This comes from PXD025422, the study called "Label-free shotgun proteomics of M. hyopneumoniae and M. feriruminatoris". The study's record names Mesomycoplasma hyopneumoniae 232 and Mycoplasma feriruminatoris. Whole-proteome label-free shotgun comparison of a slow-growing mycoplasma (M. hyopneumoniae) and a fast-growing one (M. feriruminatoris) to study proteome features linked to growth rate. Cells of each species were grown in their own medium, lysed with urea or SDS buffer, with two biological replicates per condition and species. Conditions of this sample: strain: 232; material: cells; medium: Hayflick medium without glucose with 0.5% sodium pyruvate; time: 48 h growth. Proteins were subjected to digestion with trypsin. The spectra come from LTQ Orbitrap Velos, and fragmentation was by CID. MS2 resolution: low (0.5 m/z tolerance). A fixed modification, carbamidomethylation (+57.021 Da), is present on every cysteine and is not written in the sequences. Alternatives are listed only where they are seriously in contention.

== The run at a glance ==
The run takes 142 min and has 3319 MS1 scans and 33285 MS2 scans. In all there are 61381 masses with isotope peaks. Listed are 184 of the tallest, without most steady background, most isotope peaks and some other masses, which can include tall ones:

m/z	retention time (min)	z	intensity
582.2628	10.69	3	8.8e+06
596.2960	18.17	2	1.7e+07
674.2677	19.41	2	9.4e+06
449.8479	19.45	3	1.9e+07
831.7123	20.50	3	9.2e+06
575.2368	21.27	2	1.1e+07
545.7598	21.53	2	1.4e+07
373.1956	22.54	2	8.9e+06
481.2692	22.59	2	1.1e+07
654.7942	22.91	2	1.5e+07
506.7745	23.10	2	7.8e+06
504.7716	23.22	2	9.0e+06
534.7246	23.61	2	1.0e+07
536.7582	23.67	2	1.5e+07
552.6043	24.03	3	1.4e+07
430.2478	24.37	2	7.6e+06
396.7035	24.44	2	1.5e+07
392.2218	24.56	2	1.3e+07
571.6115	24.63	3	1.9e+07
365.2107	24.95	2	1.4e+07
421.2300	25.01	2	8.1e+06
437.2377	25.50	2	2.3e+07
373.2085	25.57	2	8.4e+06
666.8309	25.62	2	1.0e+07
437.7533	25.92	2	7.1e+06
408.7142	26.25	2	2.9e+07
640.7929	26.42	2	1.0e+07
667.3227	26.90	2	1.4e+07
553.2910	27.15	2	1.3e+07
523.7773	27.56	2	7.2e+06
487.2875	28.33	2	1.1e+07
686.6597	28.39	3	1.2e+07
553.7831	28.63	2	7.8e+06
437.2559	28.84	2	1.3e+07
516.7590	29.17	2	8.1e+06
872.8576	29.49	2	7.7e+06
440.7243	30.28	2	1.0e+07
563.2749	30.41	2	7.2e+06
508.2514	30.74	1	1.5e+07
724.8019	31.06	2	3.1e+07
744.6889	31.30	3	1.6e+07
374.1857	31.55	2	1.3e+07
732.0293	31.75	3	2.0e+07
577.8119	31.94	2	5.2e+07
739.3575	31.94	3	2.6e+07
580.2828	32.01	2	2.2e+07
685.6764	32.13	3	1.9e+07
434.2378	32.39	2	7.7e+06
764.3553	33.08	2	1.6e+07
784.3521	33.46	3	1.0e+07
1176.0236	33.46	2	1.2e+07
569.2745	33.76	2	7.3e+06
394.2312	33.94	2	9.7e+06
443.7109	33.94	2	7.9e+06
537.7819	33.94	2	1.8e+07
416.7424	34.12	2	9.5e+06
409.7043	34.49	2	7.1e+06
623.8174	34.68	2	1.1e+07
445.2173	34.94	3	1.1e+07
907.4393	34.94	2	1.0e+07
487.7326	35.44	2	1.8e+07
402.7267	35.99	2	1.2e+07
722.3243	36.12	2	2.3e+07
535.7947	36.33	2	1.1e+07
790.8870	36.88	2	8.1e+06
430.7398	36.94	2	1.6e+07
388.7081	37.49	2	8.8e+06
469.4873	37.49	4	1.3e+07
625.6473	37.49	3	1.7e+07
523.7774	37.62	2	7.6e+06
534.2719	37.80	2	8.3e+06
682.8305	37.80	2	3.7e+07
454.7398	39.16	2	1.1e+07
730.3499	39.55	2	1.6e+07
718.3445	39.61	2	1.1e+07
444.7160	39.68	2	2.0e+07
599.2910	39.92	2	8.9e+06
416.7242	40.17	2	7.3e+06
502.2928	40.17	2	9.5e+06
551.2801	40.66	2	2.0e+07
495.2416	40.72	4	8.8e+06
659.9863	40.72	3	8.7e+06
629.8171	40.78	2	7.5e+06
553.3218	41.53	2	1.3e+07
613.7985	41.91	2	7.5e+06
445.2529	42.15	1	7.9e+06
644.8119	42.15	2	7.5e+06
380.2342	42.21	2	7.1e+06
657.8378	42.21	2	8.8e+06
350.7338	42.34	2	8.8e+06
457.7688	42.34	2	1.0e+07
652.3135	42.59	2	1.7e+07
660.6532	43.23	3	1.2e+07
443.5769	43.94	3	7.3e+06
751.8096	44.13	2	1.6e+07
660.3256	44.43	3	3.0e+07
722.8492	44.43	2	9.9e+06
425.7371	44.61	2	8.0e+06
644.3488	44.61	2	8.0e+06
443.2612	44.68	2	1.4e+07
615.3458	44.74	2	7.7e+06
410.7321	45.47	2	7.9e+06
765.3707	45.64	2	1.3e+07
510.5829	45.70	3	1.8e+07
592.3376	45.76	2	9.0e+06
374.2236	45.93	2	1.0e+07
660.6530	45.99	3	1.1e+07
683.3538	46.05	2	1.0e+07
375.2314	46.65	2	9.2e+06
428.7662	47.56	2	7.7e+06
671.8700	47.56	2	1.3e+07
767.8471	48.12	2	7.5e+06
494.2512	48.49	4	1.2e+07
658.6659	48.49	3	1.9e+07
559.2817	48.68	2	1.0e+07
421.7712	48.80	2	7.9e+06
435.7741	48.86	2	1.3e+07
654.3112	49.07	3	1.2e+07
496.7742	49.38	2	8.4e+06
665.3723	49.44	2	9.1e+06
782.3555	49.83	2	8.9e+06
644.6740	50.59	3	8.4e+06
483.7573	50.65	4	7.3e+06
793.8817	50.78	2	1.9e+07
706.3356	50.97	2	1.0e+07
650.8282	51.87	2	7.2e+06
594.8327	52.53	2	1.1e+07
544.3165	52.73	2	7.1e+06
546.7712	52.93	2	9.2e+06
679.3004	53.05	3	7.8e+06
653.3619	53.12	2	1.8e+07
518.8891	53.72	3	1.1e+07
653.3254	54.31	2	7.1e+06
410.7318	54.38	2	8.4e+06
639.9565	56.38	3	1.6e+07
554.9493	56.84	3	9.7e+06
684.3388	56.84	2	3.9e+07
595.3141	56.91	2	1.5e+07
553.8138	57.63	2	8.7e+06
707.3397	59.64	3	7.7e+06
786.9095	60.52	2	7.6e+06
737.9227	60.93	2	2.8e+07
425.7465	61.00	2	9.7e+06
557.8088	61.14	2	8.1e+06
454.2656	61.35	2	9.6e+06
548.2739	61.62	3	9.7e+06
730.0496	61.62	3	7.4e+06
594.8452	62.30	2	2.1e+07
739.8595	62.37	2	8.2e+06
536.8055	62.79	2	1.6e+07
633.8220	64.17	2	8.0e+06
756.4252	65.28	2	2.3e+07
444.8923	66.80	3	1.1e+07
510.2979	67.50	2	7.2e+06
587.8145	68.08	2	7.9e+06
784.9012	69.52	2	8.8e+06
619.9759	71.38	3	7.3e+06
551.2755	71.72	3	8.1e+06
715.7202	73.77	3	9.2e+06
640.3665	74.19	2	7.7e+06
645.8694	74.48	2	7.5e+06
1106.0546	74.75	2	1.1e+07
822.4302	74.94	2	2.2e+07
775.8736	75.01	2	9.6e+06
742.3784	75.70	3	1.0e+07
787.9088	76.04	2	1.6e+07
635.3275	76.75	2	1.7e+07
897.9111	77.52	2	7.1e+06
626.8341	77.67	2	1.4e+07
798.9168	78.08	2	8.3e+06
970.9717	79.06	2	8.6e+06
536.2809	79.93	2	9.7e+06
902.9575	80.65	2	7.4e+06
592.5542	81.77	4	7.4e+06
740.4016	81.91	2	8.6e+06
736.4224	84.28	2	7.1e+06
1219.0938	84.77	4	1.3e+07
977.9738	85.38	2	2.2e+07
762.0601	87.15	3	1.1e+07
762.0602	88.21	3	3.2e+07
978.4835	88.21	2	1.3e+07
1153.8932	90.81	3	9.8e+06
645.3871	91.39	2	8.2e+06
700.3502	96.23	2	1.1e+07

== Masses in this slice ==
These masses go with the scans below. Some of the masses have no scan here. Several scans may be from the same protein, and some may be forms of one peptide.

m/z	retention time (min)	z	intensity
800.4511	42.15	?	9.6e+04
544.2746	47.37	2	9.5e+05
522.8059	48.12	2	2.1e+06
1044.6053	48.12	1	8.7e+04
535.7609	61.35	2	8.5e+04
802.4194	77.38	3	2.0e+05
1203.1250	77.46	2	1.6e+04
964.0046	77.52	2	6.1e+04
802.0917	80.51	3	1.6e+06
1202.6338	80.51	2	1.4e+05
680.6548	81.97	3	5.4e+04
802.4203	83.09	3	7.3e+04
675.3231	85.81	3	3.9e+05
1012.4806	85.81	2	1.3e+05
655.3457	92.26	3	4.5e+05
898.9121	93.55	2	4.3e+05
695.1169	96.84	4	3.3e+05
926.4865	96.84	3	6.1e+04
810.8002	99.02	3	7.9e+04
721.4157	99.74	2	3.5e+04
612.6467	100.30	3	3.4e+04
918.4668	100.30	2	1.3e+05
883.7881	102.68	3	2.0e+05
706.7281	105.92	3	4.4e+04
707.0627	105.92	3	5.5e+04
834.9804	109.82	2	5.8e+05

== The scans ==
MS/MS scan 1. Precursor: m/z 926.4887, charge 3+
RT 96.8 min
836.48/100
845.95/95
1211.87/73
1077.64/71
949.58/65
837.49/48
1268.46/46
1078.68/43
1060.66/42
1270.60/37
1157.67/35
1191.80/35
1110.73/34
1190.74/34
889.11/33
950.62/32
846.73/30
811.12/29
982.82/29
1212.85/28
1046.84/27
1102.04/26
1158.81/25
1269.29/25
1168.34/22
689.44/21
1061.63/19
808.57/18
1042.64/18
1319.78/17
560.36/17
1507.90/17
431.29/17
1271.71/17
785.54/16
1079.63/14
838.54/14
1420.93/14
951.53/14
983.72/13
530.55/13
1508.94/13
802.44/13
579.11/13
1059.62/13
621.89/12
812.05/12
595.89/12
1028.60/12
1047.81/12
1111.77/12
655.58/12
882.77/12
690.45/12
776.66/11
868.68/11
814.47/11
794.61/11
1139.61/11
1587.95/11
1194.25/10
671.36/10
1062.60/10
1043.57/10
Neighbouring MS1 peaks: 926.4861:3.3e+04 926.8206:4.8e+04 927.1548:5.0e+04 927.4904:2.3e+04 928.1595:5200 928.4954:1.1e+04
Annotated peaks: 431.29 is y4, 560.36 is y5, 689.44 is y6, 836.48 is y7, 949.58 is y8, 1077.64 is y9, 1190.74 is y10, 595.89 is y10++, 1319.78 is y11, 1420.93 is y12, 1507.90 is y13, 811.12 is y14++, 868.68 is y15++, 982.82 is y17++, 655.58 is y17+++, 1046.84 is y18++, 1110.73 is y19++, 1168.34 is y20++, 1211.87 is y21++, 1268.46 is y22++, 845.95 is y22+++, 889.11 is y23+++, 814.47 is b7, 1042.64 is b9, 1157.67 is b10, 1270.60 is b11, 1587.95 is b14, 794.61 is b14++, 1059.62 is y9-H2O, 1139.61 is b10-H2O, 785.54 is b14-H2O++, 690.45 is y6 M+1, 837.49 is y7 M+1, 950.62 is y8 M+1, 1043.57 is b9 M+1, 1078.68 is y9 M+1, 1158.81 is b10 M+1, 1271.71 is b11 M+1, 1508.94 is y13 M+1
Assignment: IEISDQKVEDISTEIQIFEEGVKK
Confidence in the match: almost certain, 99%
Next best: none

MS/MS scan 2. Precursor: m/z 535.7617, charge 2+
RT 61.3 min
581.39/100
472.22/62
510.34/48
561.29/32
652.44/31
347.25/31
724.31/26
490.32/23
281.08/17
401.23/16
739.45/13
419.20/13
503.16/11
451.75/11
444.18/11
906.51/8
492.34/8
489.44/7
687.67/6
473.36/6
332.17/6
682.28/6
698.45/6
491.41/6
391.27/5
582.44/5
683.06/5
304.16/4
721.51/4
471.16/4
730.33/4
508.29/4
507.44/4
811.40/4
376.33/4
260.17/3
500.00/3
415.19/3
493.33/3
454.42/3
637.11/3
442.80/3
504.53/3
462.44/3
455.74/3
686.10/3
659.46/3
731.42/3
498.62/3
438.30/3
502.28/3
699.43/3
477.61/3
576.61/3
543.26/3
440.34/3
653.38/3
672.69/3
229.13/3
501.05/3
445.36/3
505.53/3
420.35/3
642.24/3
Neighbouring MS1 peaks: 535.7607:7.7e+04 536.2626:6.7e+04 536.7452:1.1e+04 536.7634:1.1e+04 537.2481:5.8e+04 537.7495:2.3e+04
Annotated peaks: 260.17 is y2, 347.25 is y3, 510.34 is y4, 581.39 is y5, 652.44 is y6, 739.45 is y7, 451.75 is y8++, 332.17 is b3, 419.20 is b4, 490.32 is b5, 561.29 is b6, 724.31 is b7, 811.40 is b8, 492.34 is y4-H2O, 721.51 is y7-H2O, 401.23 is b4-H2O, 472.22 is b5-H2O, 543.26 is b6-H2O, 906.51 is b9-H2O, 304.16 is a3, 391.27 is a4, 420.35 is b4 M+1, 473.36 is b5-H2O M+1, 491.41 is b5 M+1, 582.44 is y5 M+1, 653.38 is y6 M+1
Assignment: [Gln->pyro-Glu]-QGYSAAYSLK
Confidence in the match: almost certain, 99%
Next best: none

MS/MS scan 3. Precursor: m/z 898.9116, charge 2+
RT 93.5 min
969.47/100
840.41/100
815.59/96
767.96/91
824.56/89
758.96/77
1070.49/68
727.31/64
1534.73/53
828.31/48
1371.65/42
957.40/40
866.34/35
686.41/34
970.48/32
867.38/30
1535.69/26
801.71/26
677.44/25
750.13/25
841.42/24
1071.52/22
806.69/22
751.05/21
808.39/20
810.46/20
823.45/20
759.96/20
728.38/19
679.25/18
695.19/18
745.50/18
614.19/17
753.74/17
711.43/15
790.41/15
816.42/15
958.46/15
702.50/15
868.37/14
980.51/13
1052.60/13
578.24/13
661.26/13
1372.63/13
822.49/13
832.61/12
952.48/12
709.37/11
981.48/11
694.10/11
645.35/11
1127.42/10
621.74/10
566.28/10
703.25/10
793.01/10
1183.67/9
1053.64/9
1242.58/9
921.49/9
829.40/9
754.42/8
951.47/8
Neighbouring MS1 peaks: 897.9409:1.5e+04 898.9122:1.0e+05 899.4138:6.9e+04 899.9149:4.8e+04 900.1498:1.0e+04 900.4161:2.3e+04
Annotated peaks: 828.31 is y7, 957.40 is y8, 1070.49 is y9, 1183.67 is y10, 614.19 is b5, 840.41 is b7, 969.47 is b8, 1127.42 is b10, 1242.58 is b11, 1371.65 is b12, 686.41 is b12++, 1534.73 is b13, 767.96 is b13++, 824.56 is b14++, 709.37 is b6-H2O, 822.49 is b7-H2O, 823.45 is b7-NH3, 951.47 is b8-H2O, 952.48 is b8-NH3, 727.31 is y6 or b6, 829.40 is y7 M+1, 841.42 is b7 M+1, 958.46 is y8 M+1, 970.48 is b8 M+1, 1071.52 is y9 M+1, 1372.63 is b12 M+1, 1535.69 is b13 M+1
Assignment: NHTNFLLETGDEYLM
Confidence in the match: almost certain, 99%
Next best: none

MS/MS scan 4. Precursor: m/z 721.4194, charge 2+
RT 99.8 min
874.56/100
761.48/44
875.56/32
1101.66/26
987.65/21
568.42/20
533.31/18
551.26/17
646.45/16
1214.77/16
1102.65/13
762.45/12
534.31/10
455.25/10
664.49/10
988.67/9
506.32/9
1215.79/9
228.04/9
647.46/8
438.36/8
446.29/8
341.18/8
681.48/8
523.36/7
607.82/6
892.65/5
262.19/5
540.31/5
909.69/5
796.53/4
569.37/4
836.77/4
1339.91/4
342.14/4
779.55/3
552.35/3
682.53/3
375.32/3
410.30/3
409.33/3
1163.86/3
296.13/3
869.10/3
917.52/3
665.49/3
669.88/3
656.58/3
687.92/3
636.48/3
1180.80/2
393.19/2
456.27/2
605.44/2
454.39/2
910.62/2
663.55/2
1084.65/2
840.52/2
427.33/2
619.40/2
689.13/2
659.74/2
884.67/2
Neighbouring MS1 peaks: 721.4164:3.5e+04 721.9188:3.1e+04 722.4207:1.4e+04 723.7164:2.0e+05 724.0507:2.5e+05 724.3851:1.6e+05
Annotated peaks: 262.19 is y2, 375.32 is y3, 446.29 is y4, 533.31 is y5, 646.45 is y6, 761.48 is y7, 874.56 is y8, 987.65 is y9, 1101.66 is y10, 1214.77 is y11, 228.04 is b2, 341.18 is b3, 455.25 is b4, 568.42 is b5, 681.48 is b6, 796.53 is b7, 909.69 is b8, 1180.80 is b11, 1084.65 is y10-NH3, 438.36 is b4-NH3, 663.55 is b6-H2O, 664.49 is b6-NH3, 779.55 is b7-NH3, 892.65 is b8-NH3, 1163.86 is b11-NH3, 427.33 is a4, 540.31 is a5, 551.26 is b5-NH3 or y10++, 456.27 is b4 M+1, 569.37 is b5 M+1, 647.46 is y6 M+1, 665.49 is b6-NH3 M+1, 682.53 is b6 M+1, 762.45 is y7 M+1, 875.56 is y8 M+1, 910.62 is b8 M+1, 988.67 is y9 M+1, 1102.65 is y10 M+1, 1215.79 is y11 M+1
Assignment: LNLNILDLSAIDK
Confidence in the match: almost certain, 99%
Next best: none

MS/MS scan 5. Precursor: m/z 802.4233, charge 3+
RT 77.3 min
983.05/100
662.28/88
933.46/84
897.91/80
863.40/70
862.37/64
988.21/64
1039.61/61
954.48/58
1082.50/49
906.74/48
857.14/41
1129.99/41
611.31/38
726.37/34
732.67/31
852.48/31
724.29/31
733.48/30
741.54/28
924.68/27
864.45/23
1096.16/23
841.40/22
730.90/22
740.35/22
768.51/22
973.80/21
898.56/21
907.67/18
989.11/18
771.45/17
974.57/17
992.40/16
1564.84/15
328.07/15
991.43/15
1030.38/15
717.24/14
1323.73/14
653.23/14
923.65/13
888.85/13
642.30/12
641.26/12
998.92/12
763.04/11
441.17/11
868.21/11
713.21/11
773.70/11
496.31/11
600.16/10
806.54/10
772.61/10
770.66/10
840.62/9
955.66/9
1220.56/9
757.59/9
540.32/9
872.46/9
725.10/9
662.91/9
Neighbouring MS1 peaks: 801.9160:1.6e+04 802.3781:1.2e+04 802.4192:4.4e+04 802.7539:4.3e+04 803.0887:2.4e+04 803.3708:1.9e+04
Annotated peaks: 496.31 is y4, 724.29 is y6, 852.48 is y7, 1323.73 is y12, 662.28 is y12++, 1564.84 is y14, 840.62 is y15++, 933.46 is y17++, 983.05 is y18++, 1039.61 is y19++, 1096.16 is y20++, 328.07 is b3, 441.17 is b4, 540.32 is b5, 841.40 is b8, 954.48 is b9, 1082.50 is b10, 998.92 is b19++, 1129.99 is b21++, 768.51 is b15-H2O++, 611.31 is y5 or b6, 726.37 is b7 or y13++, 897.91 is y16++ or b17++, 725.10 is y6 M+1
Assignment: DVIIVADDLKPSDTAQLN[Deamidated]SYVK
Confidence in the match: highly likely, 90%
Next best: none

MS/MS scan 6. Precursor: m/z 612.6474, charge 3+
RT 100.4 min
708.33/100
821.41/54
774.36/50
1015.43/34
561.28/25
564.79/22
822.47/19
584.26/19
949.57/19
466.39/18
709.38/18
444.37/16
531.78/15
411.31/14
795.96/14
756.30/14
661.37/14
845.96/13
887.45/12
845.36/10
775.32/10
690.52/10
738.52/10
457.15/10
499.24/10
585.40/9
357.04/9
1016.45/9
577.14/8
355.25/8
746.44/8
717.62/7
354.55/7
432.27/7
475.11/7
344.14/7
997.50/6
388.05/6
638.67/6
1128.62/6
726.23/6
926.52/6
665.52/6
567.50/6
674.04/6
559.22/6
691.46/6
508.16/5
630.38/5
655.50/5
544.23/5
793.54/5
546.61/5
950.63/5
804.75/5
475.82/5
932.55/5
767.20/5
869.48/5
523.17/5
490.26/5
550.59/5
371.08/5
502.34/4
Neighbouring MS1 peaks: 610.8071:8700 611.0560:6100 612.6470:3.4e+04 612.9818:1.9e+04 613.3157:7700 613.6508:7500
Annotated peaks: 432.27 is y4, 561.28 is y5, 708.33 is y6, 821.41 is y7, 411.31 is y7++, 949.57 is y8, 531.78 is y9++, 690.52 is y12++, 344.14 is b3, 457.15 is b4, 774.36 is b7, 887.45 is b8, 444.37 is b8++, 1015.43 is b9, 1128.62 is b10, 564.79 is b10++, 845.36 is b15++, 466.39 is y8-H2O++, 756.30 is b7-H2O, 997.50 is b9-H2O, 499.24 is b9-H2O++, 709.38 is y6 M+1, 775.32 is b7 M+1, 822.47 is y7 M+1, 950.63 is y8 M+1, 1016.45 is b9 M+1
Assignment: VEDISTEIQIFEEGVK
Confidence in the match: almost certain, 99%
Next best: none

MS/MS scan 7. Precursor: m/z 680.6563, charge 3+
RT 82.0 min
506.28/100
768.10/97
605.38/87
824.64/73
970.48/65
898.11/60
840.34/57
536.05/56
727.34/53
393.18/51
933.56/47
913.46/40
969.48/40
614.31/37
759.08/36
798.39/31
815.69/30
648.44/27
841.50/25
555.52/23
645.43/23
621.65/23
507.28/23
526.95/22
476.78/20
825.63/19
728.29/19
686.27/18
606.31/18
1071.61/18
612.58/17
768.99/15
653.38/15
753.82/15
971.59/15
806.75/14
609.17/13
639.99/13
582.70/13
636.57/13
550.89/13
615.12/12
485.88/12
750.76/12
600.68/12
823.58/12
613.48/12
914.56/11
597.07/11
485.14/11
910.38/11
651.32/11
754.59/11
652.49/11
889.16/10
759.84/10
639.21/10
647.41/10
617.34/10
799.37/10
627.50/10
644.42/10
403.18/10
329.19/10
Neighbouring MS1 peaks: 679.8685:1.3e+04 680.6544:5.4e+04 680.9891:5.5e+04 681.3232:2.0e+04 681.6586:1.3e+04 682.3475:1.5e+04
Relative to scan 3, the neutral mass is about 243.14 Da heavier. The peaks in common include scan 3's b5, b7, b8, b12++, b13++ and b14++. Shifted by that mass: that scan's y7 to 1071.61 (y9 here).
Annotated peaks: 393.18 is y3, 506.28 is y4, 798.39 is y6, 913.46 is y7, 970.48 is y8, 485.88 is y8++, 1071.61 is y9, 600.68 is y10++, 614.31 is b5, 727.34 is b6, 840.34 is b7, 969.48 is b8, 686.27 is b12++, 768.10 is b13++, 824.64 is b14++, 898.11 is b15++, 933.56 is b16++, 651.32 is y5-H2O, 536.05 is b9++ or y9++, 507.28 is y4 M+1, 615.12 is b5 M+1, 728.29 is b6 M+1, 799.37 is y6 M+1, 841.50 is b7 M+1, 914.56 is y7 M+1, 971.59 is y8 M+1
Assignment: NHTNFLLETGDEYLM[Oxidation]AR
Confidence in the match: almost certain, 99%
Next best: none

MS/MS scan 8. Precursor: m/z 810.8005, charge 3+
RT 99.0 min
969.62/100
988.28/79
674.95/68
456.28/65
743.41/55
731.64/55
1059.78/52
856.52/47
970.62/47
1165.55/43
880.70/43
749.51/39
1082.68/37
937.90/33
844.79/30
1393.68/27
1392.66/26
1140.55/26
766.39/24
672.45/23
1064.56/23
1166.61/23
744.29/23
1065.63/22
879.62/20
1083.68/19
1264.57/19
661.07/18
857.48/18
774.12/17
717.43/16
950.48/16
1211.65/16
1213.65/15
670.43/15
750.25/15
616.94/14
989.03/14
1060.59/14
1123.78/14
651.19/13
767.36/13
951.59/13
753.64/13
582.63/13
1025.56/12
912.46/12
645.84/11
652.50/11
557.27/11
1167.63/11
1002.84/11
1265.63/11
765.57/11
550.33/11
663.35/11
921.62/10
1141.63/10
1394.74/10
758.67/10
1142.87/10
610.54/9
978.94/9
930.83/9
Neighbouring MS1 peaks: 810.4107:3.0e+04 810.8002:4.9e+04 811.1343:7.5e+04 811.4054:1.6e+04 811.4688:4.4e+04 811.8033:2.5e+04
Annotated peaks: 456.28 is y4, 672.45 is y6, 743.41 is y7, 856.52 is y8, 969.62 is y9, 1082.68 is y10, 610.54 is y11++, 645.84 is y12++, 937.90 is y17++, 1059.78 is y19++, 1123.78 is y20++, 749.51 is y20+++, 557.27 is b5, 670.43 is b6, 912.46 is b8, 1025.56 is b9, 1140.55 is b10, 1211.65 is b11, 674.95 is b12++, 731.64 is b13++, 844.79 is b15++, 930.83 is b17++, 988.28 is b18++, 921.62 is b17-H2O++, 744.29 is y7 M+1, 857.48 is y8 M+1, 970.62 is y9 M+1, 1083.68 is y10 M+1, 1141.63 is b10 M+1
Assignment: LAKDELEILDAHILIATDPVLK
Confidence in the match: almost certain, 99%
Next best: none

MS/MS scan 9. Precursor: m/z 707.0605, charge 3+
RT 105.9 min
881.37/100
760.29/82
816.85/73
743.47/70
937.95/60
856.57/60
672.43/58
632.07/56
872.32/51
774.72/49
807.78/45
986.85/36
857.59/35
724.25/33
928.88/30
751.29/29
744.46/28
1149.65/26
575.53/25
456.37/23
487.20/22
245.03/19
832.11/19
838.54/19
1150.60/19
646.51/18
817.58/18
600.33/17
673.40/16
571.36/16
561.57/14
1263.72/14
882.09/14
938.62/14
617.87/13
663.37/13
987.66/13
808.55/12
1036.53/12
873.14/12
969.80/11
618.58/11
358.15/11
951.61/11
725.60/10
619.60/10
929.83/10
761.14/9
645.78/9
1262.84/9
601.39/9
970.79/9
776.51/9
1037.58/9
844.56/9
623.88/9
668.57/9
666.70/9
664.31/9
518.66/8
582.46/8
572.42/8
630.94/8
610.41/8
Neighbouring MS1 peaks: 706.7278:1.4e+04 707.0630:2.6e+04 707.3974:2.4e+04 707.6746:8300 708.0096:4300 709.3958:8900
Annotated peaks: 456.37 is y4, 571.36 is y5, 672.43 is y6, 743.47 is y7, 856.57 is y8, 610.41 is y11++, 645.78 is y12++, 760.29 is y14++, 816.85 is y15++, 881.37 is y16++, 937.95 is y17++, 245.03 is b2, 358.15 is b3, 487.20 is b4, 600.33 is b5, 1036.53 is b9, 518.66 is b9++, 1149.65 is b10, 575.53 is b10++, 1262.84 is b11, 632.07 is b11++, 724.25 is b13++, 774.72 is b14++, 832.11 is b15++, 986.85 is b18++, 838.54 is y8-H2O, 951.61 is y9-H2O, 572.42 is y5 M+1, 673.40 is y6 M+1, 744.46 is y7 M+1, 857.59 is y8 M+1, 1037.58 is b9 M+1, 1150.60 is b10 M+1
Assignment: DELEILDAHILIATDPVLK isolated at M+1
Confidence in the match: almost certain, 99%
Next best: none

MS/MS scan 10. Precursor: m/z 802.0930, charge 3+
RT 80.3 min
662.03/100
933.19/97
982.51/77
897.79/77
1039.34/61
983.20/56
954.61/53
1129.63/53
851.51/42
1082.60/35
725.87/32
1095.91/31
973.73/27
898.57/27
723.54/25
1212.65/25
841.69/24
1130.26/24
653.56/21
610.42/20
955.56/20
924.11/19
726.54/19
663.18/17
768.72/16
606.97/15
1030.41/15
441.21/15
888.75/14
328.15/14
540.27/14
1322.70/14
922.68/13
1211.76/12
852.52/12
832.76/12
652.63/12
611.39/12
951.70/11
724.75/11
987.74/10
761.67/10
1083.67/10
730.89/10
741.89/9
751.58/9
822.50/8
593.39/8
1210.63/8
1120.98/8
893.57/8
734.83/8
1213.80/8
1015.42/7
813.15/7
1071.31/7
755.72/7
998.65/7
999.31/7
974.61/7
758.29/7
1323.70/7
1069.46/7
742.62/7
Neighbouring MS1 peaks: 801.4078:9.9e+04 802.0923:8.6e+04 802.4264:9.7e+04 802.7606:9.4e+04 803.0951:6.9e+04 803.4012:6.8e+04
Against scan 5, this peptide measures about 0.99 Da lighter. Recurring here: scan 5's b9, b10, b19++, b21++, y12++, y17++, y19++ and y20++.
Annotated peaks: 610.42 is y5, 723.54 is y6, 851.51 is y7, 922.68 is y8, 1322.70 is y12, 662.03 is y12++, 725.87 is y13++, 897.79 is y16++, 933.19 is y17++, 982.51 is y18++, 1039.34 is y19++, 1095.91 is y20++, 730.89 is y20+++, 328.15 is b3, 441.21 is b4, 540.27 is b5, 726.54 is b7, 954.61 is b9, 1082.60 is b10, 741.89 is b14++, 998.65 is b19++, 1129.63 is b21++, 924.11 is y17-H2O++, 973.73 is y18-H2O++, 768.72 is b15-H2O++, 832.76 is b16-H2O++, 1071.31 is b20-H2O++, 593.39 is y5-NH3 or b6-H2O, 841.69 is b16++ or b8, 852.52 is y7 M+1, 955.56 is b9 M+1, 1083.67 is b10 M+1, 1323.70 is y12 M+1
Assignment: DVIIVADDLKPSDTAQLNSYVK
Confidence in the match: almost certain, 99%
Next best: none

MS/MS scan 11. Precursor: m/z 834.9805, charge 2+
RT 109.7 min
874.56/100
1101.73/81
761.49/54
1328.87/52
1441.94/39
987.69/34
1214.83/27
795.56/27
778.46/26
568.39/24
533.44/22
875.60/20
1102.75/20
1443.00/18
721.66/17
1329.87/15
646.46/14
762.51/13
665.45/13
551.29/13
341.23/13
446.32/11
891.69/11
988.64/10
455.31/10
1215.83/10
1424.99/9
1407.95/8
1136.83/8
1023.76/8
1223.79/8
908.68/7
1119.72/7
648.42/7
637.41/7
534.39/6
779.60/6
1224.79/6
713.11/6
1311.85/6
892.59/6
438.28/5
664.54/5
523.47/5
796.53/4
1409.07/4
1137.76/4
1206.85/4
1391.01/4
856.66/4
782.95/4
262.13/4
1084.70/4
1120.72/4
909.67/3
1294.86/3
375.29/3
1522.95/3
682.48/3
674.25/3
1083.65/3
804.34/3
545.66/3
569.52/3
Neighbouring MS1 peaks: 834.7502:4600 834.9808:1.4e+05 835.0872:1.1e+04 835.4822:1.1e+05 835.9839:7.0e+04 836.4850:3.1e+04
Against scan 4, the neutral mass is about 227.12 Da heavier. Recurring here: that scan's y4, y5, y6, y7, y8, y9, y10 and y11. Moved by the same mass: that scan's b2 to 455.31 (b4 here), b3 to 568.39 (b5 here), b4 to 682.48 (b6 here), b5 to 795.56 (b7 here), b6 to 908.68 (b8 here).
Annotated peaks: 262.13 is y2, 375.29 is y3, 446.32 is y4, 533.44 is y5, 646.46 is y6, 761.49 is y7, 874.56 is y8, 987.69 is y9, 1101.73 is y10, 1214.83 is y11, 1328.87 is y12, 1441.94 is y13, 721.66 is y13++, 341.23 is b3, 455.31 is b4, 568.39 is b5, 682.48 is b6, 795.56 is b7, 908.68 is b8, 1023.76 is b9, 1136.83 is b10, 1223.79 is b11, 1294.86 is b12, 1407.95 is b13, 1522.95 is b14, 856.66 is y8-H2O, 1083.65 is y10-H2O, 1084.70 is y10-NH3, 1311.85 is y12-NH3, 438.28 is b4-NH3, 664.54 is b6-H2O, 665.45 is b6-NH3, 891.69 is b8-NH3, 1119.72 is b10-NH3, 1206.85 is b11-NH3, 1391.01 is b13-NH3, 551.29 is y10++ or b5-NH3, 534.39 is y5 M+1, 569.52 is b5 M+1, 762.51 is y7 M+1, 796.53 is b7 M+1, 875.60 is y8 M+1, 892.59 is b8-NH3 M+1, 909.67 is b8 M+1, 988.64 is y9 M+1, 1102.75 is y10 M+1, 1120.72 is b10-NH3 M+1, 1137.76 is b10 M+1, 1215.83 is y11 M+1, 1224.79 is b11 M+1, 1329.87 is y12 M+1, 1409.07 is b13 M+1, 1443.00 is y13 M+1
Assignment: NILNLNILDLSAIDK
Confidence in the match: almost certain, 99%
Next best: none

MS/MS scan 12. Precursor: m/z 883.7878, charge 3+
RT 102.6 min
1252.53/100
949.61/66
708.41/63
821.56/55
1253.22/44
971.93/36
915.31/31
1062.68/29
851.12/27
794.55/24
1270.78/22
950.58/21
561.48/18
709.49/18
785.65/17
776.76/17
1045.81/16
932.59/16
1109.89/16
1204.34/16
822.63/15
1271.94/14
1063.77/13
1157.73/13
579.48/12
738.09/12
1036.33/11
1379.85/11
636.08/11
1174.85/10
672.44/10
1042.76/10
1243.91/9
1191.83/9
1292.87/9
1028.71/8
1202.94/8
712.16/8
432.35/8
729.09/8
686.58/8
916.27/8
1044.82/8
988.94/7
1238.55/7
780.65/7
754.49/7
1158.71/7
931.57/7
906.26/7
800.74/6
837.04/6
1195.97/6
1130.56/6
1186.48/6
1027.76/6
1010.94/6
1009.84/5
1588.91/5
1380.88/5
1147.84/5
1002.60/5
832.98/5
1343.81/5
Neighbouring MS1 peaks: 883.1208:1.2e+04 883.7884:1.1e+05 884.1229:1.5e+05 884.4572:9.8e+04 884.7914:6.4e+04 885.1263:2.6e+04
Relative to scan 1, the neutral mass is about 128.10 Da lighter. The peaks in common include scan 1's b9, b10, b11 and b14++. Moved by the same mass: that scan's b7 to 686.58 (b6 here), y5 to 432.35 (y4 here), y6 to 561.48 (y5 here), y7 to 708.41 (y6 here), y8 to 821.56 (y7 here).
Annotated peaks: 432.35 is y4, 561.48 is y5, 708.41 is y6, 821.56 is y7, 949.61 is y8, 1062.68 is y9, 1191.83 is y10, 1292.87 is y11, 1379.85 is y12, 1147.84 is y20++, 1204.34 is y21++, 686.58 is b6, 1042.76 is b9, 1157.73 is b10, 579.48 is b10++, 1270.78 is b11, 636.08 is b11++, 794.55 is b14++, 851.12 is b15++, 915.31 is b16++, 971.93 is b17++, 1109.89 is b19++, 1202.94 is b21++, 1252.53 is b22++, 931.57 is y8-H2O, 932.59 is y8-NH3, 738.09 is y13-H2O++, 785.65 is b14-H2O++, 906.26 is b16-H2O++, 1036.33 is b18-H2O++, 709.49 is y6 M+1, 822.63 is y7 M+1, 950.58 is y8 M+1, 1063.77 is y9 M+1, 1158.71 is b10 M+1, 1271.94 is b11 M+1, 1380.88 is y12 M+1
Assignment: IEISDQKVEDISTEIQIFEEGVK
Confidence in the match: almost certain, 99%
Next best: none

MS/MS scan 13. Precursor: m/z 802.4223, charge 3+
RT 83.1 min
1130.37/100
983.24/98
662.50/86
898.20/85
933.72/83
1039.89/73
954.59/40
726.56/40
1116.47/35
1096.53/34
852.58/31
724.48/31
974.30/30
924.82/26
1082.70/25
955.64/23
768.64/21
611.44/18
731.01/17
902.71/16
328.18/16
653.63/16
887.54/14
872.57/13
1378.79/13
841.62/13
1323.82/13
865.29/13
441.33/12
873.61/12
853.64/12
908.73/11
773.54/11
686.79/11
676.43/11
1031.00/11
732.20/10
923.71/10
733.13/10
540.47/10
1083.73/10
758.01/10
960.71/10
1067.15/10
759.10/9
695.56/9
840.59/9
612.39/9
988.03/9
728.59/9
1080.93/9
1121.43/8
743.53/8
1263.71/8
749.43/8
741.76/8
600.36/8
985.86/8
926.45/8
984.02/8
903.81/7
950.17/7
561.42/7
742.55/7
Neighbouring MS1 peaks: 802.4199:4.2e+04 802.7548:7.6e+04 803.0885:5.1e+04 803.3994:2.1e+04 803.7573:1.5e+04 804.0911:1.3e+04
The same precursor as scan 5, but 6 min later. Shared peaks include scan 5's y7, y12, y12++, y15++, y17++, y18++, y19++ and y20++.
Annotated peaks: 724.48 is y6, 852.58 is y7, 923.71 is y8, 1323.82 is y12, 662.50 is y12++, 840.59 is y15++, 933.72 is y17++, 983.24 is y18++, 1039.89 is y19++, 1096.53 is y20++, 328.18 is b3, 441.33 is b4, 540.47 is b5, 954.59 is b9, 1082.70 is b10, 1080.93 is b20++, 1130.37 is b21++, 768.64 is b15-H2O++, 611.44 is b6 or y5, 726.56 is y13++ or b7, 841.62 is b16++ or b8, 898.20 is y16++ or b17++, 853.64 is y7 M+1, 1083.73 is b10 M+1
Assignment: DVIIVADDLKPSDTAQLN[Deamidated]SYVK
Confidence in the match: highly likely, 95%
Next best: none

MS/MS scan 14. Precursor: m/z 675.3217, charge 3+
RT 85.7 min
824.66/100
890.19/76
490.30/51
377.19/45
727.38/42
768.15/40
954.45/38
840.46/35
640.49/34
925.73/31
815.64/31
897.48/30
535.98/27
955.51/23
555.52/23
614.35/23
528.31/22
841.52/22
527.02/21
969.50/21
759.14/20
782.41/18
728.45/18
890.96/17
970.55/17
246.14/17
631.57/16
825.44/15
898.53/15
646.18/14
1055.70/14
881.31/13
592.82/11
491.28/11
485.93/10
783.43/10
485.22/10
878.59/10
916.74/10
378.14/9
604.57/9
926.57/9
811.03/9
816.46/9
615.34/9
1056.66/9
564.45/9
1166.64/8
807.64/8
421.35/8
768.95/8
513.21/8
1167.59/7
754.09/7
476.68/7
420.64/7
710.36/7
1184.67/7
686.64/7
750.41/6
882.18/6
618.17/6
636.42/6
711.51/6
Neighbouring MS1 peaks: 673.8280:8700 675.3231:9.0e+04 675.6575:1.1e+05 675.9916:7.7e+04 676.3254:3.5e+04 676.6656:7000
Relative to scan 7, this peptide measures about 16.00 Da lighter. Recurring here: scan 7's b5, b6, b7, b8, b12++, b13++ and b14++. Shifted by that mass, divided by the ion's charge: scan 7's b15++ to 890.19, b16++ to 925.73, y3 to 377.19, y4 to 490.30, y6 to 782.41.
Annotated peaks: 246.14 is y2, 377.19 is y3, 490.30 is y4, 782.41 is y6, 897.48 is y7, 954.45 is y8, 528.31 is y9++, 1184.67 is y10, 592.82 is y10++, 614.35 is b5, 727.38 is b6, 840.46 is b7, 420.64 is b7++, 969.50 is b8, 485.22 is b8++, 535.98 is b9++, 564.45 is b10++, 686.64 is b12++, 768.15 is b13++, 824.66 is b14++, 890.19 is b15++, 925.73 is b16++, 636.42 is y5-NH3, 640.49 is y11-H2O++, 710.36 is b6-NH3, 527.02 is b9-H2O++, 555.52 is b10-H2O++, 815.64 is b14-H2O++, 378.14 is y3 M+1, 491.28 is y4 M+1, 615.34 is b5 M+1, 728.45 is b6 M+1, 783.43 is y6 M+1, 841.52 is b7 M+1, 898.53 is y7 M+1
Assignment: NHTNFLLETGDEYLMAR
Confidence in the match: almost certain, 99%
Next best: none

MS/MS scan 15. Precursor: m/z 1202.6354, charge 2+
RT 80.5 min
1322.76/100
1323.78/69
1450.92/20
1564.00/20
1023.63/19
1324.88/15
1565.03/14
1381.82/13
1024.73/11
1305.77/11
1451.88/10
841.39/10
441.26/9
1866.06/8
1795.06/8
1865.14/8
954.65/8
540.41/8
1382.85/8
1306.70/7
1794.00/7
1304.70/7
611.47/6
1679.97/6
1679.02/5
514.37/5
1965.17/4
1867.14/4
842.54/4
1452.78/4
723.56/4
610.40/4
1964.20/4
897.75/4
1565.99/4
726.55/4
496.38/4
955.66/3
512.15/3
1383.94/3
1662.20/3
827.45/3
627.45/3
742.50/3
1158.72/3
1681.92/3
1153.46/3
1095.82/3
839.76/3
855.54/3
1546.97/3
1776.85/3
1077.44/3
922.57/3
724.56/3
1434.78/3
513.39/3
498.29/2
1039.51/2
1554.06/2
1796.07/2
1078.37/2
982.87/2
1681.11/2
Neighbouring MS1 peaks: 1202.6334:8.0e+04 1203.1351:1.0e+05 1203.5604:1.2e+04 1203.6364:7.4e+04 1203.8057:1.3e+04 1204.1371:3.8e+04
The same neutral mass as scan 10, in a different charge state and at about the same time. Shared peaks include scan 10's b7, b9, y5, y6, y8, y12, y16++ and y20++.
Annotated peaks: 496.38 is y4, 610.40 is y5, 723.56 is y6, 922.57 is y8, 1023.63 is y9, 1322.76 is y12, 1450.92 is y13, 1564.00 is y14, 1679.02 is y15, 1794.00 is y16, 897.75 is y16++, 1865.14 is y17, 1964.20 is y18, 1095.82 is y20++, 441.26 is b4, 540.41 is b5, 611.47 is b6, 726.55 is b7, 841.39 is b8, 954.65 is b9, 1381.82 is b13, 1681.92 is b16, 1795.06 is b17, 1304.70 is y12-H2O, 1305.77 is y12-NH3, 1546.97 is y14-NH3, 842.54 is b8 M+1, 955.66 is b9 M+1, 1024.73 is y9 M+1, 1306.70 is y12-NH3 M+1, 1323.78 is y12 M+1, 1382.85 is b13 M+1, 1451.88 is y13 M+1, 1565.03 is y14 M+1, 1679.97 is y15 M+1, 1796.07 is b17 M+1, 1866.06 is y17 M+1, 1965.17 is y18 M+1
Assignment: DVIIVADDLKPSDTAQLNSYVK
Confidence in the match: almost certain, 99%
Next best: none

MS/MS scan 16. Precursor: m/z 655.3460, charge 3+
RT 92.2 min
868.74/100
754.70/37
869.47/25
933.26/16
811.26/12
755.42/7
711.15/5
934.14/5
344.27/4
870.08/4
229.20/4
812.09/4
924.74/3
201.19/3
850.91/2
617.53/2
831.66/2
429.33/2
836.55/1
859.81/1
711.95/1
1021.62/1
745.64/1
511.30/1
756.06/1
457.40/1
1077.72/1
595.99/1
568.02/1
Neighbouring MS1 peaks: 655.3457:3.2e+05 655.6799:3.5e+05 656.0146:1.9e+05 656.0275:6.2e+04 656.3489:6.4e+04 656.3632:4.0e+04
Relative to scan 6, the neutral mass is about 128.10 Da heavier. Recurring here: scan 6's b3. Shifted by that mass, divided by the ion's charge: scan 6's y8 to 1077.72 (y9 here), y12++ to 754.70 (y13++ here).
Annotated peaks: 1077.72 is y9, 711.15 is y12++, 754.70 is y13++, 811.26 is y14++, 868.74 is y15++, 933.26 is y16++, 229.20 is b2, 344.27 is b3, 869.47 is b8-H2O, 201.19 is a2, 617.53 is a6
Assignment: VEDISTEIQIFEEGVKK
Confidence in the match: almost certain, 99%
Next best: none

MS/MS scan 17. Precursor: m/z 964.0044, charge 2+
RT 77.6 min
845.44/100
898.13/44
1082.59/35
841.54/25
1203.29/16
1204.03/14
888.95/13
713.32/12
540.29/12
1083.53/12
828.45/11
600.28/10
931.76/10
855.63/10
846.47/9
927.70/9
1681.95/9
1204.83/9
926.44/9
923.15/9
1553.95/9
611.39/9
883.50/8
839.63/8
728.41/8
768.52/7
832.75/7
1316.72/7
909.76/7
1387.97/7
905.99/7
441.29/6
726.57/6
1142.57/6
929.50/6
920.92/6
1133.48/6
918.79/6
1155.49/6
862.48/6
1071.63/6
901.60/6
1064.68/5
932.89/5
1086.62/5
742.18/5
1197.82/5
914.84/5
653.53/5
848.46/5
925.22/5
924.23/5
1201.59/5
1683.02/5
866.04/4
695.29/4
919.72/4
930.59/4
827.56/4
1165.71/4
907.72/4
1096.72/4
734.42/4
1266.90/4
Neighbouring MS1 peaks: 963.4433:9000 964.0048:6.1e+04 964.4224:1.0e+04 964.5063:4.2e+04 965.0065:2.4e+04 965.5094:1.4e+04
Relative to scan 15, this peptide measures about 477.26 Da lighter. Shared peaks include scan 15's b4, b5, b6, b7, b8 and b16. Shifted by that mass: that scan's y12 to 845.44 (y8 here), y14 to 1086.62 (y10 here), y15 to 1201.59 (y11 here), y16 to 1316.72 (y12 here).
Annotated peaks: 845.44 is y8, 1086.62 is y10, 1201.59 is y11, 1316.72 is y12, 441.29 is b4, 540.29 is b5, 611.39 is b6, 726.57 is b7, 841.54 is b8, 1082.59 is b10, 1266.90 is b12, 1553.95 is b15, 1681.95 is b16, 898.13 is b17++, 827.56 is y8-H2O, 828.45 is y8-NH3, 1064.68 is b10-H2O, 846.47 is y8 M+1, 1083.53 is b10 M+1, 1683.02 is b16 M+1
Assignment: DVIIVADDLKPSDTAQLN
Confidence in the match: almost certain, 99%
Next best: none

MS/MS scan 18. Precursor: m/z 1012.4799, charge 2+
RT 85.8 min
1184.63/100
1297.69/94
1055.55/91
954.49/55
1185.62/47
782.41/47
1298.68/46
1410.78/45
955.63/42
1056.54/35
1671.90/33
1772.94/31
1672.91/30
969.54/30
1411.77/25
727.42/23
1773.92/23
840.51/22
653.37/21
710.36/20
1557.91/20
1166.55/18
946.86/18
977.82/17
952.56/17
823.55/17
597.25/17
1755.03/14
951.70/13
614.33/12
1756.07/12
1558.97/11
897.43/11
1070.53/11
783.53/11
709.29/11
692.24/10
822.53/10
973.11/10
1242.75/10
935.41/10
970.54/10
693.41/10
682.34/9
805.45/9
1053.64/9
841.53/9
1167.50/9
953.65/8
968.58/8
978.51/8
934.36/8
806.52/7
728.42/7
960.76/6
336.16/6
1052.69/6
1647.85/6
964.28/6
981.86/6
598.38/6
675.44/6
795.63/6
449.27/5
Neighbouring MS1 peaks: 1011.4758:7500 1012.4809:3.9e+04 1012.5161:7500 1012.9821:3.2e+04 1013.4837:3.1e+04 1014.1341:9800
Same neutral mass as scan 14, at another charge and at about the same time. Recurring here: scan 14's b5, b6, b7, b8, y6, y7, y8 and y10.
Annotated peaks: 653.37 is y5, 782.41 is y6, 897.43 is y7, 954.49 is y8, 1055.55 is y9, 1184.63 is y10, 1297.69 is y11, 1410.78 is y12, 1557.91 is y13, 1671.90 is y14, 1772.94 is y15, 614.33 is b5, 727.42 is b6, 840.51 is b7, 969.54 is b8, 1070.53 is b9, 1242.75 is b11, 1647.85 is b14, 1166.55 is y10-H2O, 336.16 is b3-NH3, 449.27 is b4-H2O, 597.25 is b5-NH3, 709.29 is b6-H2O, 710.36 is b6-NH3, 822.53 is b7-H2O, 823.55 is b7-NH3, 952.56 is b8-NH3, 1052.69 is b9-H2O, 1053.64 is b9-NH3, 598.38 is b5-NH3 M+1, 728.42 is b6 M+1, 783.53 is y6 M+1, 841.53 is b7 M+1, 953.65 is b8-NH3 M+1, 955.63 is y8 M+1, 970.54 is b8 M+1, 1056.54 is y9 M+1, 1167.50 is y10-H2O M+1, 1185.62 is y10 M+1, 1298.68 is y11 M+1, 1411.77 is y12 M+1, 1558.97 is y13 M+1, 1672.91 is y14 M+1, 1773.92 is y15 M+1
Assignment: NHTNFLLETGDEYLMAR
Confidence in the match: almost certain, 99%
Next best: none

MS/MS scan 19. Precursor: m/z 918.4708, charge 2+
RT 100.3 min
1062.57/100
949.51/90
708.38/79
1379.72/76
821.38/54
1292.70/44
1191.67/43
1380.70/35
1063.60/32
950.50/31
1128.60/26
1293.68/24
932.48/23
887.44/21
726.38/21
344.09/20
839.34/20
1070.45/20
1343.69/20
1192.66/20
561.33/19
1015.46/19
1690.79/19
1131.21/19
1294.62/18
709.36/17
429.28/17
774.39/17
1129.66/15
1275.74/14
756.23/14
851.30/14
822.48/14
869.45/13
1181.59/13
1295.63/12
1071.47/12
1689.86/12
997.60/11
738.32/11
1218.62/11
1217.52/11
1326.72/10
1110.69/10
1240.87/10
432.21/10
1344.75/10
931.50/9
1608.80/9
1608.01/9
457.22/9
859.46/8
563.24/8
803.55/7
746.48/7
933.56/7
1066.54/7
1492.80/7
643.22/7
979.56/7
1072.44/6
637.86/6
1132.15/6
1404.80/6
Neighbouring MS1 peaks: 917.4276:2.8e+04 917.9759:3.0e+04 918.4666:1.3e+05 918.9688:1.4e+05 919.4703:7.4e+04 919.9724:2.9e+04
The same neutral mass as scan 6, in a different charge state and at about the same time. The peaks in common include scan 6's b8, b9, b10, y4, y5, y6, y7 and y8.
Annotated peaks: 432.21 is y4, 561.33 is y5, 708.38 is y6, 821.38 is y7, 949.51 is y8, 1062.57 is y9, 1191.67 is y10, 1292.70 is y11, 1379.72 is y12, 1492.80 is y13, 344.09 is b3, 457.22 is b4, 774.39 is b7, 887.44 is b8, 1015.46 is b9, 1128.60 is b10, 1275.74 is b11, 1404.80 is b12, 1689.86 is b15, 803.55 is y7-H2O, 931.50 is y8-H2O, 932.48 is y8-NH3, 637.86 is y11-H2O++, 756.23 is b7-H2O, 869.45 is b8-H2O, 429.28 is a4, 746.48 is a7, 859.46 is a8, 709.36 is y6 M+1, 822.48 is y7 M+1, 933.56 is y8-NH3 M+1, 950.50 is y8 M+1, 1063.60 is y9 M+1, 1129.66 is b10 M+1, 1192.66 is y10 M+1, 1293.68 is y11 M+1, 1380.70 is y12 M+1
Assignment: VEDISTEIQIFEEGVK
Confidence in the match: almost certain, 99%
Next best: none

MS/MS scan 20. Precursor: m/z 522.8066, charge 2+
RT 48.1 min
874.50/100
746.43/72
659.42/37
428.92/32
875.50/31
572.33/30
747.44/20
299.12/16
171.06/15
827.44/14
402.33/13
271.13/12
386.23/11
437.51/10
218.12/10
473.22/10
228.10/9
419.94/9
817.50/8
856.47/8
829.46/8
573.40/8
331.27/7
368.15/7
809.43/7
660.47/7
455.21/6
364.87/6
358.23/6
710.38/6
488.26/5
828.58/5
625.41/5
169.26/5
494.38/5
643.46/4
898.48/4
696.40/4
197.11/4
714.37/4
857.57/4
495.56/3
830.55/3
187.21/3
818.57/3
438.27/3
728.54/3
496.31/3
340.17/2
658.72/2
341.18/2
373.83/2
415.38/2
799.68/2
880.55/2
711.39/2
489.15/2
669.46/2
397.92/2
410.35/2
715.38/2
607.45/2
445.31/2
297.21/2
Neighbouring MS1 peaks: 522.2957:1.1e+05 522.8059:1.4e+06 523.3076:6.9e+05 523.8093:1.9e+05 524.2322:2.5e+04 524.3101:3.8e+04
Annotated peaks: 218.12 is y2, 331.27 is y3, 402.33 is y4, 572.33 is y6, 659.42 is y7, 746.43 is y8, 373.83 is y8++, 817.50 is y9, 874.50 is y10, 494.38 is y11++, 171.06 is b2, 228.10 is b3, 299.12 is b4, 386.23 is b5, 473.22 is b6, 643.46 is b8, 714.37 is b9, 827.44 is b10, 898.48 is b11, 856.47 is y10-H2O, 428.92 is y10-H2O++, 368.15 is b5-H2O, 455.21 is b6-H2O, 625.41 is b8-H2O, 696.40 is b9-H2O, 809.43 is b10-H2O, 880.55 is b11-H2O, 271.13 is a4, 358.23 is a5, 573.40 is y6 M+1, 660.47 is y7 M+1, 715.38 is b9 M+1, 747.44 is y8 M+1, 818.57 is y9 M+1, 828.58 is b10 M+1, 857.57 is y10-H2O M+1, 875.50 is y10 M+1
Assignment: GIGASSGIAIAK
Confidence in the match: almost certain, 99%
Next best: none

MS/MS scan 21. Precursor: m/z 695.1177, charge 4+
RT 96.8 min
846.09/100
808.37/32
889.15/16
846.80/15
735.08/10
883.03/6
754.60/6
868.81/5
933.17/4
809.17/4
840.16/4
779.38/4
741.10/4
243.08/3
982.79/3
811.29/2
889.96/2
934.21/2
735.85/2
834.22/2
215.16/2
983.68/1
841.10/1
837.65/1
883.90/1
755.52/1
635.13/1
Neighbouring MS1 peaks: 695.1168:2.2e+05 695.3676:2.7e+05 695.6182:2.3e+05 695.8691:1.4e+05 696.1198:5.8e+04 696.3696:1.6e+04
Same neutral mass as scan 1, at another charge and at about the same time. The peaks in common include scan 1's y14++, y15++, y17++, y22+++ and y23+++.
Annotated peaks: 754.60 is y13++, 811.29 is y14++, 868.81 is y15++, 933.17 is y16++, 982.79 is y17++, 779.38 is y20+++, 808.37 is y21+++, 846.09 is y22+++, 889.15 is y23+++, 243.08 is b2, 735.08 is y19-H2O+++ or y19-NH3+++
Assignment: IEISDQKVEDISTEIQIFEEGVKK
Confidence in the match: highly likely, 90%
Next best: none

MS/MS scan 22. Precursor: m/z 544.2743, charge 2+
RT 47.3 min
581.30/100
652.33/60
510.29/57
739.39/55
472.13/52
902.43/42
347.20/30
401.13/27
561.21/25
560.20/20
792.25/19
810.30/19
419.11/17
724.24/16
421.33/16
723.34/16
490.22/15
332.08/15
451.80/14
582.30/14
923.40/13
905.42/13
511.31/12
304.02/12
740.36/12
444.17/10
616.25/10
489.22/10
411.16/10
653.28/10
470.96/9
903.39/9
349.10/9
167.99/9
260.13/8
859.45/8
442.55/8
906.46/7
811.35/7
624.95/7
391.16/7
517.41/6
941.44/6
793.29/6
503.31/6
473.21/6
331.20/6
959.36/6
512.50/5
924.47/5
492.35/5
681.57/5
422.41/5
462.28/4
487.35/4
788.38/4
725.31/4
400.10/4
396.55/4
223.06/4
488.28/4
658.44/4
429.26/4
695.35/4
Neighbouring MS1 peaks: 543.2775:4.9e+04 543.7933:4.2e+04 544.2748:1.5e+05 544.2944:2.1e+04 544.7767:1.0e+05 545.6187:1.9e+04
Compared with scan 2, the neutral mass is about 17.03 Da heavier. The peaks in common include that scan's y2, y3, y4, y5, y6, y7 and y8++. Moved by the same mass: that scan's b3 to 349.10.
Annotated peaks: 260.13 is y2, 347.20 is y3, 510.29 is y4, 581.30 is y5, 652.33 is y6, 739.39 is y7, 902.43 is y8, 451.80 is y8++, 959.36 is y9, 349.10 is b3, 492.35 is y4-H2O, 167.99 is b2-H2O, 331.20 is b3-H2O, 332.08 is b3-NH3, 419.11 is b4-NH3, 489.22 is b5-H2O, 490.22 is b5-NH3, 560.20 is b6-H2O, 561.21 is b6-NH3, 723.34 is b7-H2O, 724.24 is b7-NH3, 810.30 is b8-H2O, 923.40 is b9-H2O, 511.31 is y4 M+1, 582.30 is y5 M+1, 653.28 is y6 M+1, 725.31 is b7-NH3 M+1, 740.36 is y7 M+1, 903.39 is y8 M+1
Assignment: QGYSAAYSLK
Confidence in the match: almost certain, 99%
Next best: none

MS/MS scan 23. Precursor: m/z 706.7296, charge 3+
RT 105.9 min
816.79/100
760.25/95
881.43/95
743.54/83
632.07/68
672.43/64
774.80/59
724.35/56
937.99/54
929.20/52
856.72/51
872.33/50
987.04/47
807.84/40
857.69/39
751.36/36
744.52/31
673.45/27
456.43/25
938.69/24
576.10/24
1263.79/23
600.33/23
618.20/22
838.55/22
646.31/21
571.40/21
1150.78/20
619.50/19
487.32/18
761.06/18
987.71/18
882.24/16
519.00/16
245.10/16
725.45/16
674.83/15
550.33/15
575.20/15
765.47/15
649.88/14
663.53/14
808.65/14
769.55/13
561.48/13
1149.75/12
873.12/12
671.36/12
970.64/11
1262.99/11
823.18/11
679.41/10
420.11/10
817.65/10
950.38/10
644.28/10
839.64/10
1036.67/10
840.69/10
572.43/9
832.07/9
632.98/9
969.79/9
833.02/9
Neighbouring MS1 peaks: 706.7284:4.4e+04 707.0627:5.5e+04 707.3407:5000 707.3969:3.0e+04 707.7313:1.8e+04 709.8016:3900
Against scan 8, this peptide measures about 312.21 Da lighter. Shared peaks include that scan's y4, y6, y7, y8, y9, y12++ and y17++. Moved by the same mass, divided by the ion's charge: scan 8's b5 to 245.10 (b2 here), b8 to 600.33 (b5 here), b12++ to 519.00 (b9++ here), b17++ to 774.80 (b14++ here), b18++ to 832.07 (b15++ here).
Annotated peaks: 456.43 is y4, 571.40 is y5, 672.43 is y6, 743.54 is y7, 856.72 is y8, 969.79 is y9, 646.31 is y12++, 760.25 is y14++, 816.79 is y15++, 881.43 is y16++, 937.99 is y17++, 245.10 is b2, 487.32 is b4, 600.33 is b5, 1036.67 is b9, 519.00 is b9++, 1149.75 is b10, 632.07 is b11++, 724.35 is b13++, 774.80 is b14++, 832.07 is b15++, 838.55 is y8-H2O, 765.47 is b14-H2O++, 823.18 is b15-H2O++, 572.43 is y5 M+1, 673.45 is y6 M+1, 744.52 is y7 M+1, 839.64 is y8-H2O M+1
Assignment: DELEILDAHILIATDPVLK
Confidence in the match: almost certain, 99%
Next best: none

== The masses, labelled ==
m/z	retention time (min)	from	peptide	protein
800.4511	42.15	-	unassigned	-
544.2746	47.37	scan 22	QGYSAAYSLK	ptsI
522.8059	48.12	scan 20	GIGASSGIAIAK	ptsI
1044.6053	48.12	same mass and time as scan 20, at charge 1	GIGASSGIAIAK	ptsI
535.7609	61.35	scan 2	[Gln->pyro-Glu]-QGYSAAYSLK	ptsI
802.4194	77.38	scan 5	DVIIVADDLKPSDTAQLN[Deamidated]SYVK	ptsI
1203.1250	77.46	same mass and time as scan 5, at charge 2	DVIIVADDLKPSDTAQLN[Deamidated]SYVK	ptsI
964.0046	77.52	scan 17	DVIIVADDLKPSDTAQLN	ptsI
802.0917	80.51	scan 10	DVIIVADDLKPSDTAQLNSYVK	ptsI
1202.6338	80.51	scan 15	DVIIVADDLKPSDTAQLNSYVK	ptsI
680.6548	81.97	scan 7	NHTNFLLETGDEYLM[Oxidation]AR	ptsI
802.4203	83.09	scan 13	DVIIVADDLKPSDTAQLN[Deamidated]SYVK	ptsI
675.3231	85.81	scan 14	NHTNFLLETGDEYLMAR	ptsI
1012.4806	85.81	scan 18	NHTNFLLETGDEYLMAR	ptsI
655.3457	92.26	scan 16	VEDISTEIQIFEEGVKK	ptsI
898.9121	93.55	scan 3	NHTNFLLETGDEYLM	ptsI
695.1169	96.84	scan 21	IEISDQKVEDISTEIQIFEEGVKK	ptsI
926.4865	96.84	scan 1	IEISDQKVEDISTEIQIFEEGVKK	ptsI
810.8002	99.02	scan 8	LAKDELEILDAHILIATDPVLK	ptsI
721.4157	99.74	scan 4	LNLNILDLSAIDK	ptsI
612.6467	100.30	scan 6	VEDISTEIQIFEEGVK	ptsI
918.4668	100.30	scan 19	VEDISTEIQIFEEGVK	ptsI
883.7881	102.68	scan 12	IEISDQKVEDISTEIQIFEEGVK	ptsI
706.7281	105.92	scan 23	DELEILDAHILIATDPVLK	ptsI
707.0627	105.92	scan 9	DELEILDAHILIATDPVLK isolated at M+1	ptsI
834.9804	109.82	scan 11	NILNLNILDLSAIDK	ptsI

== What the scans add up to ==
- Scans 1, 2, 3, 4, 5, 6, 7, 8, 9, 10, 11, 12, 13, 14, 15, 16, 17, 18, 19, 20, 21, 22 and 23: 14 peptides of Phosphoenolpyruvate-protein phosphotransferase (ptsI, Q600I5, Mesomycoplasma hyopneumoniae). These scans cover residues 11-22, 31-54, 69-90, 99-108, 113-129 and 143-179 of its 578 residues.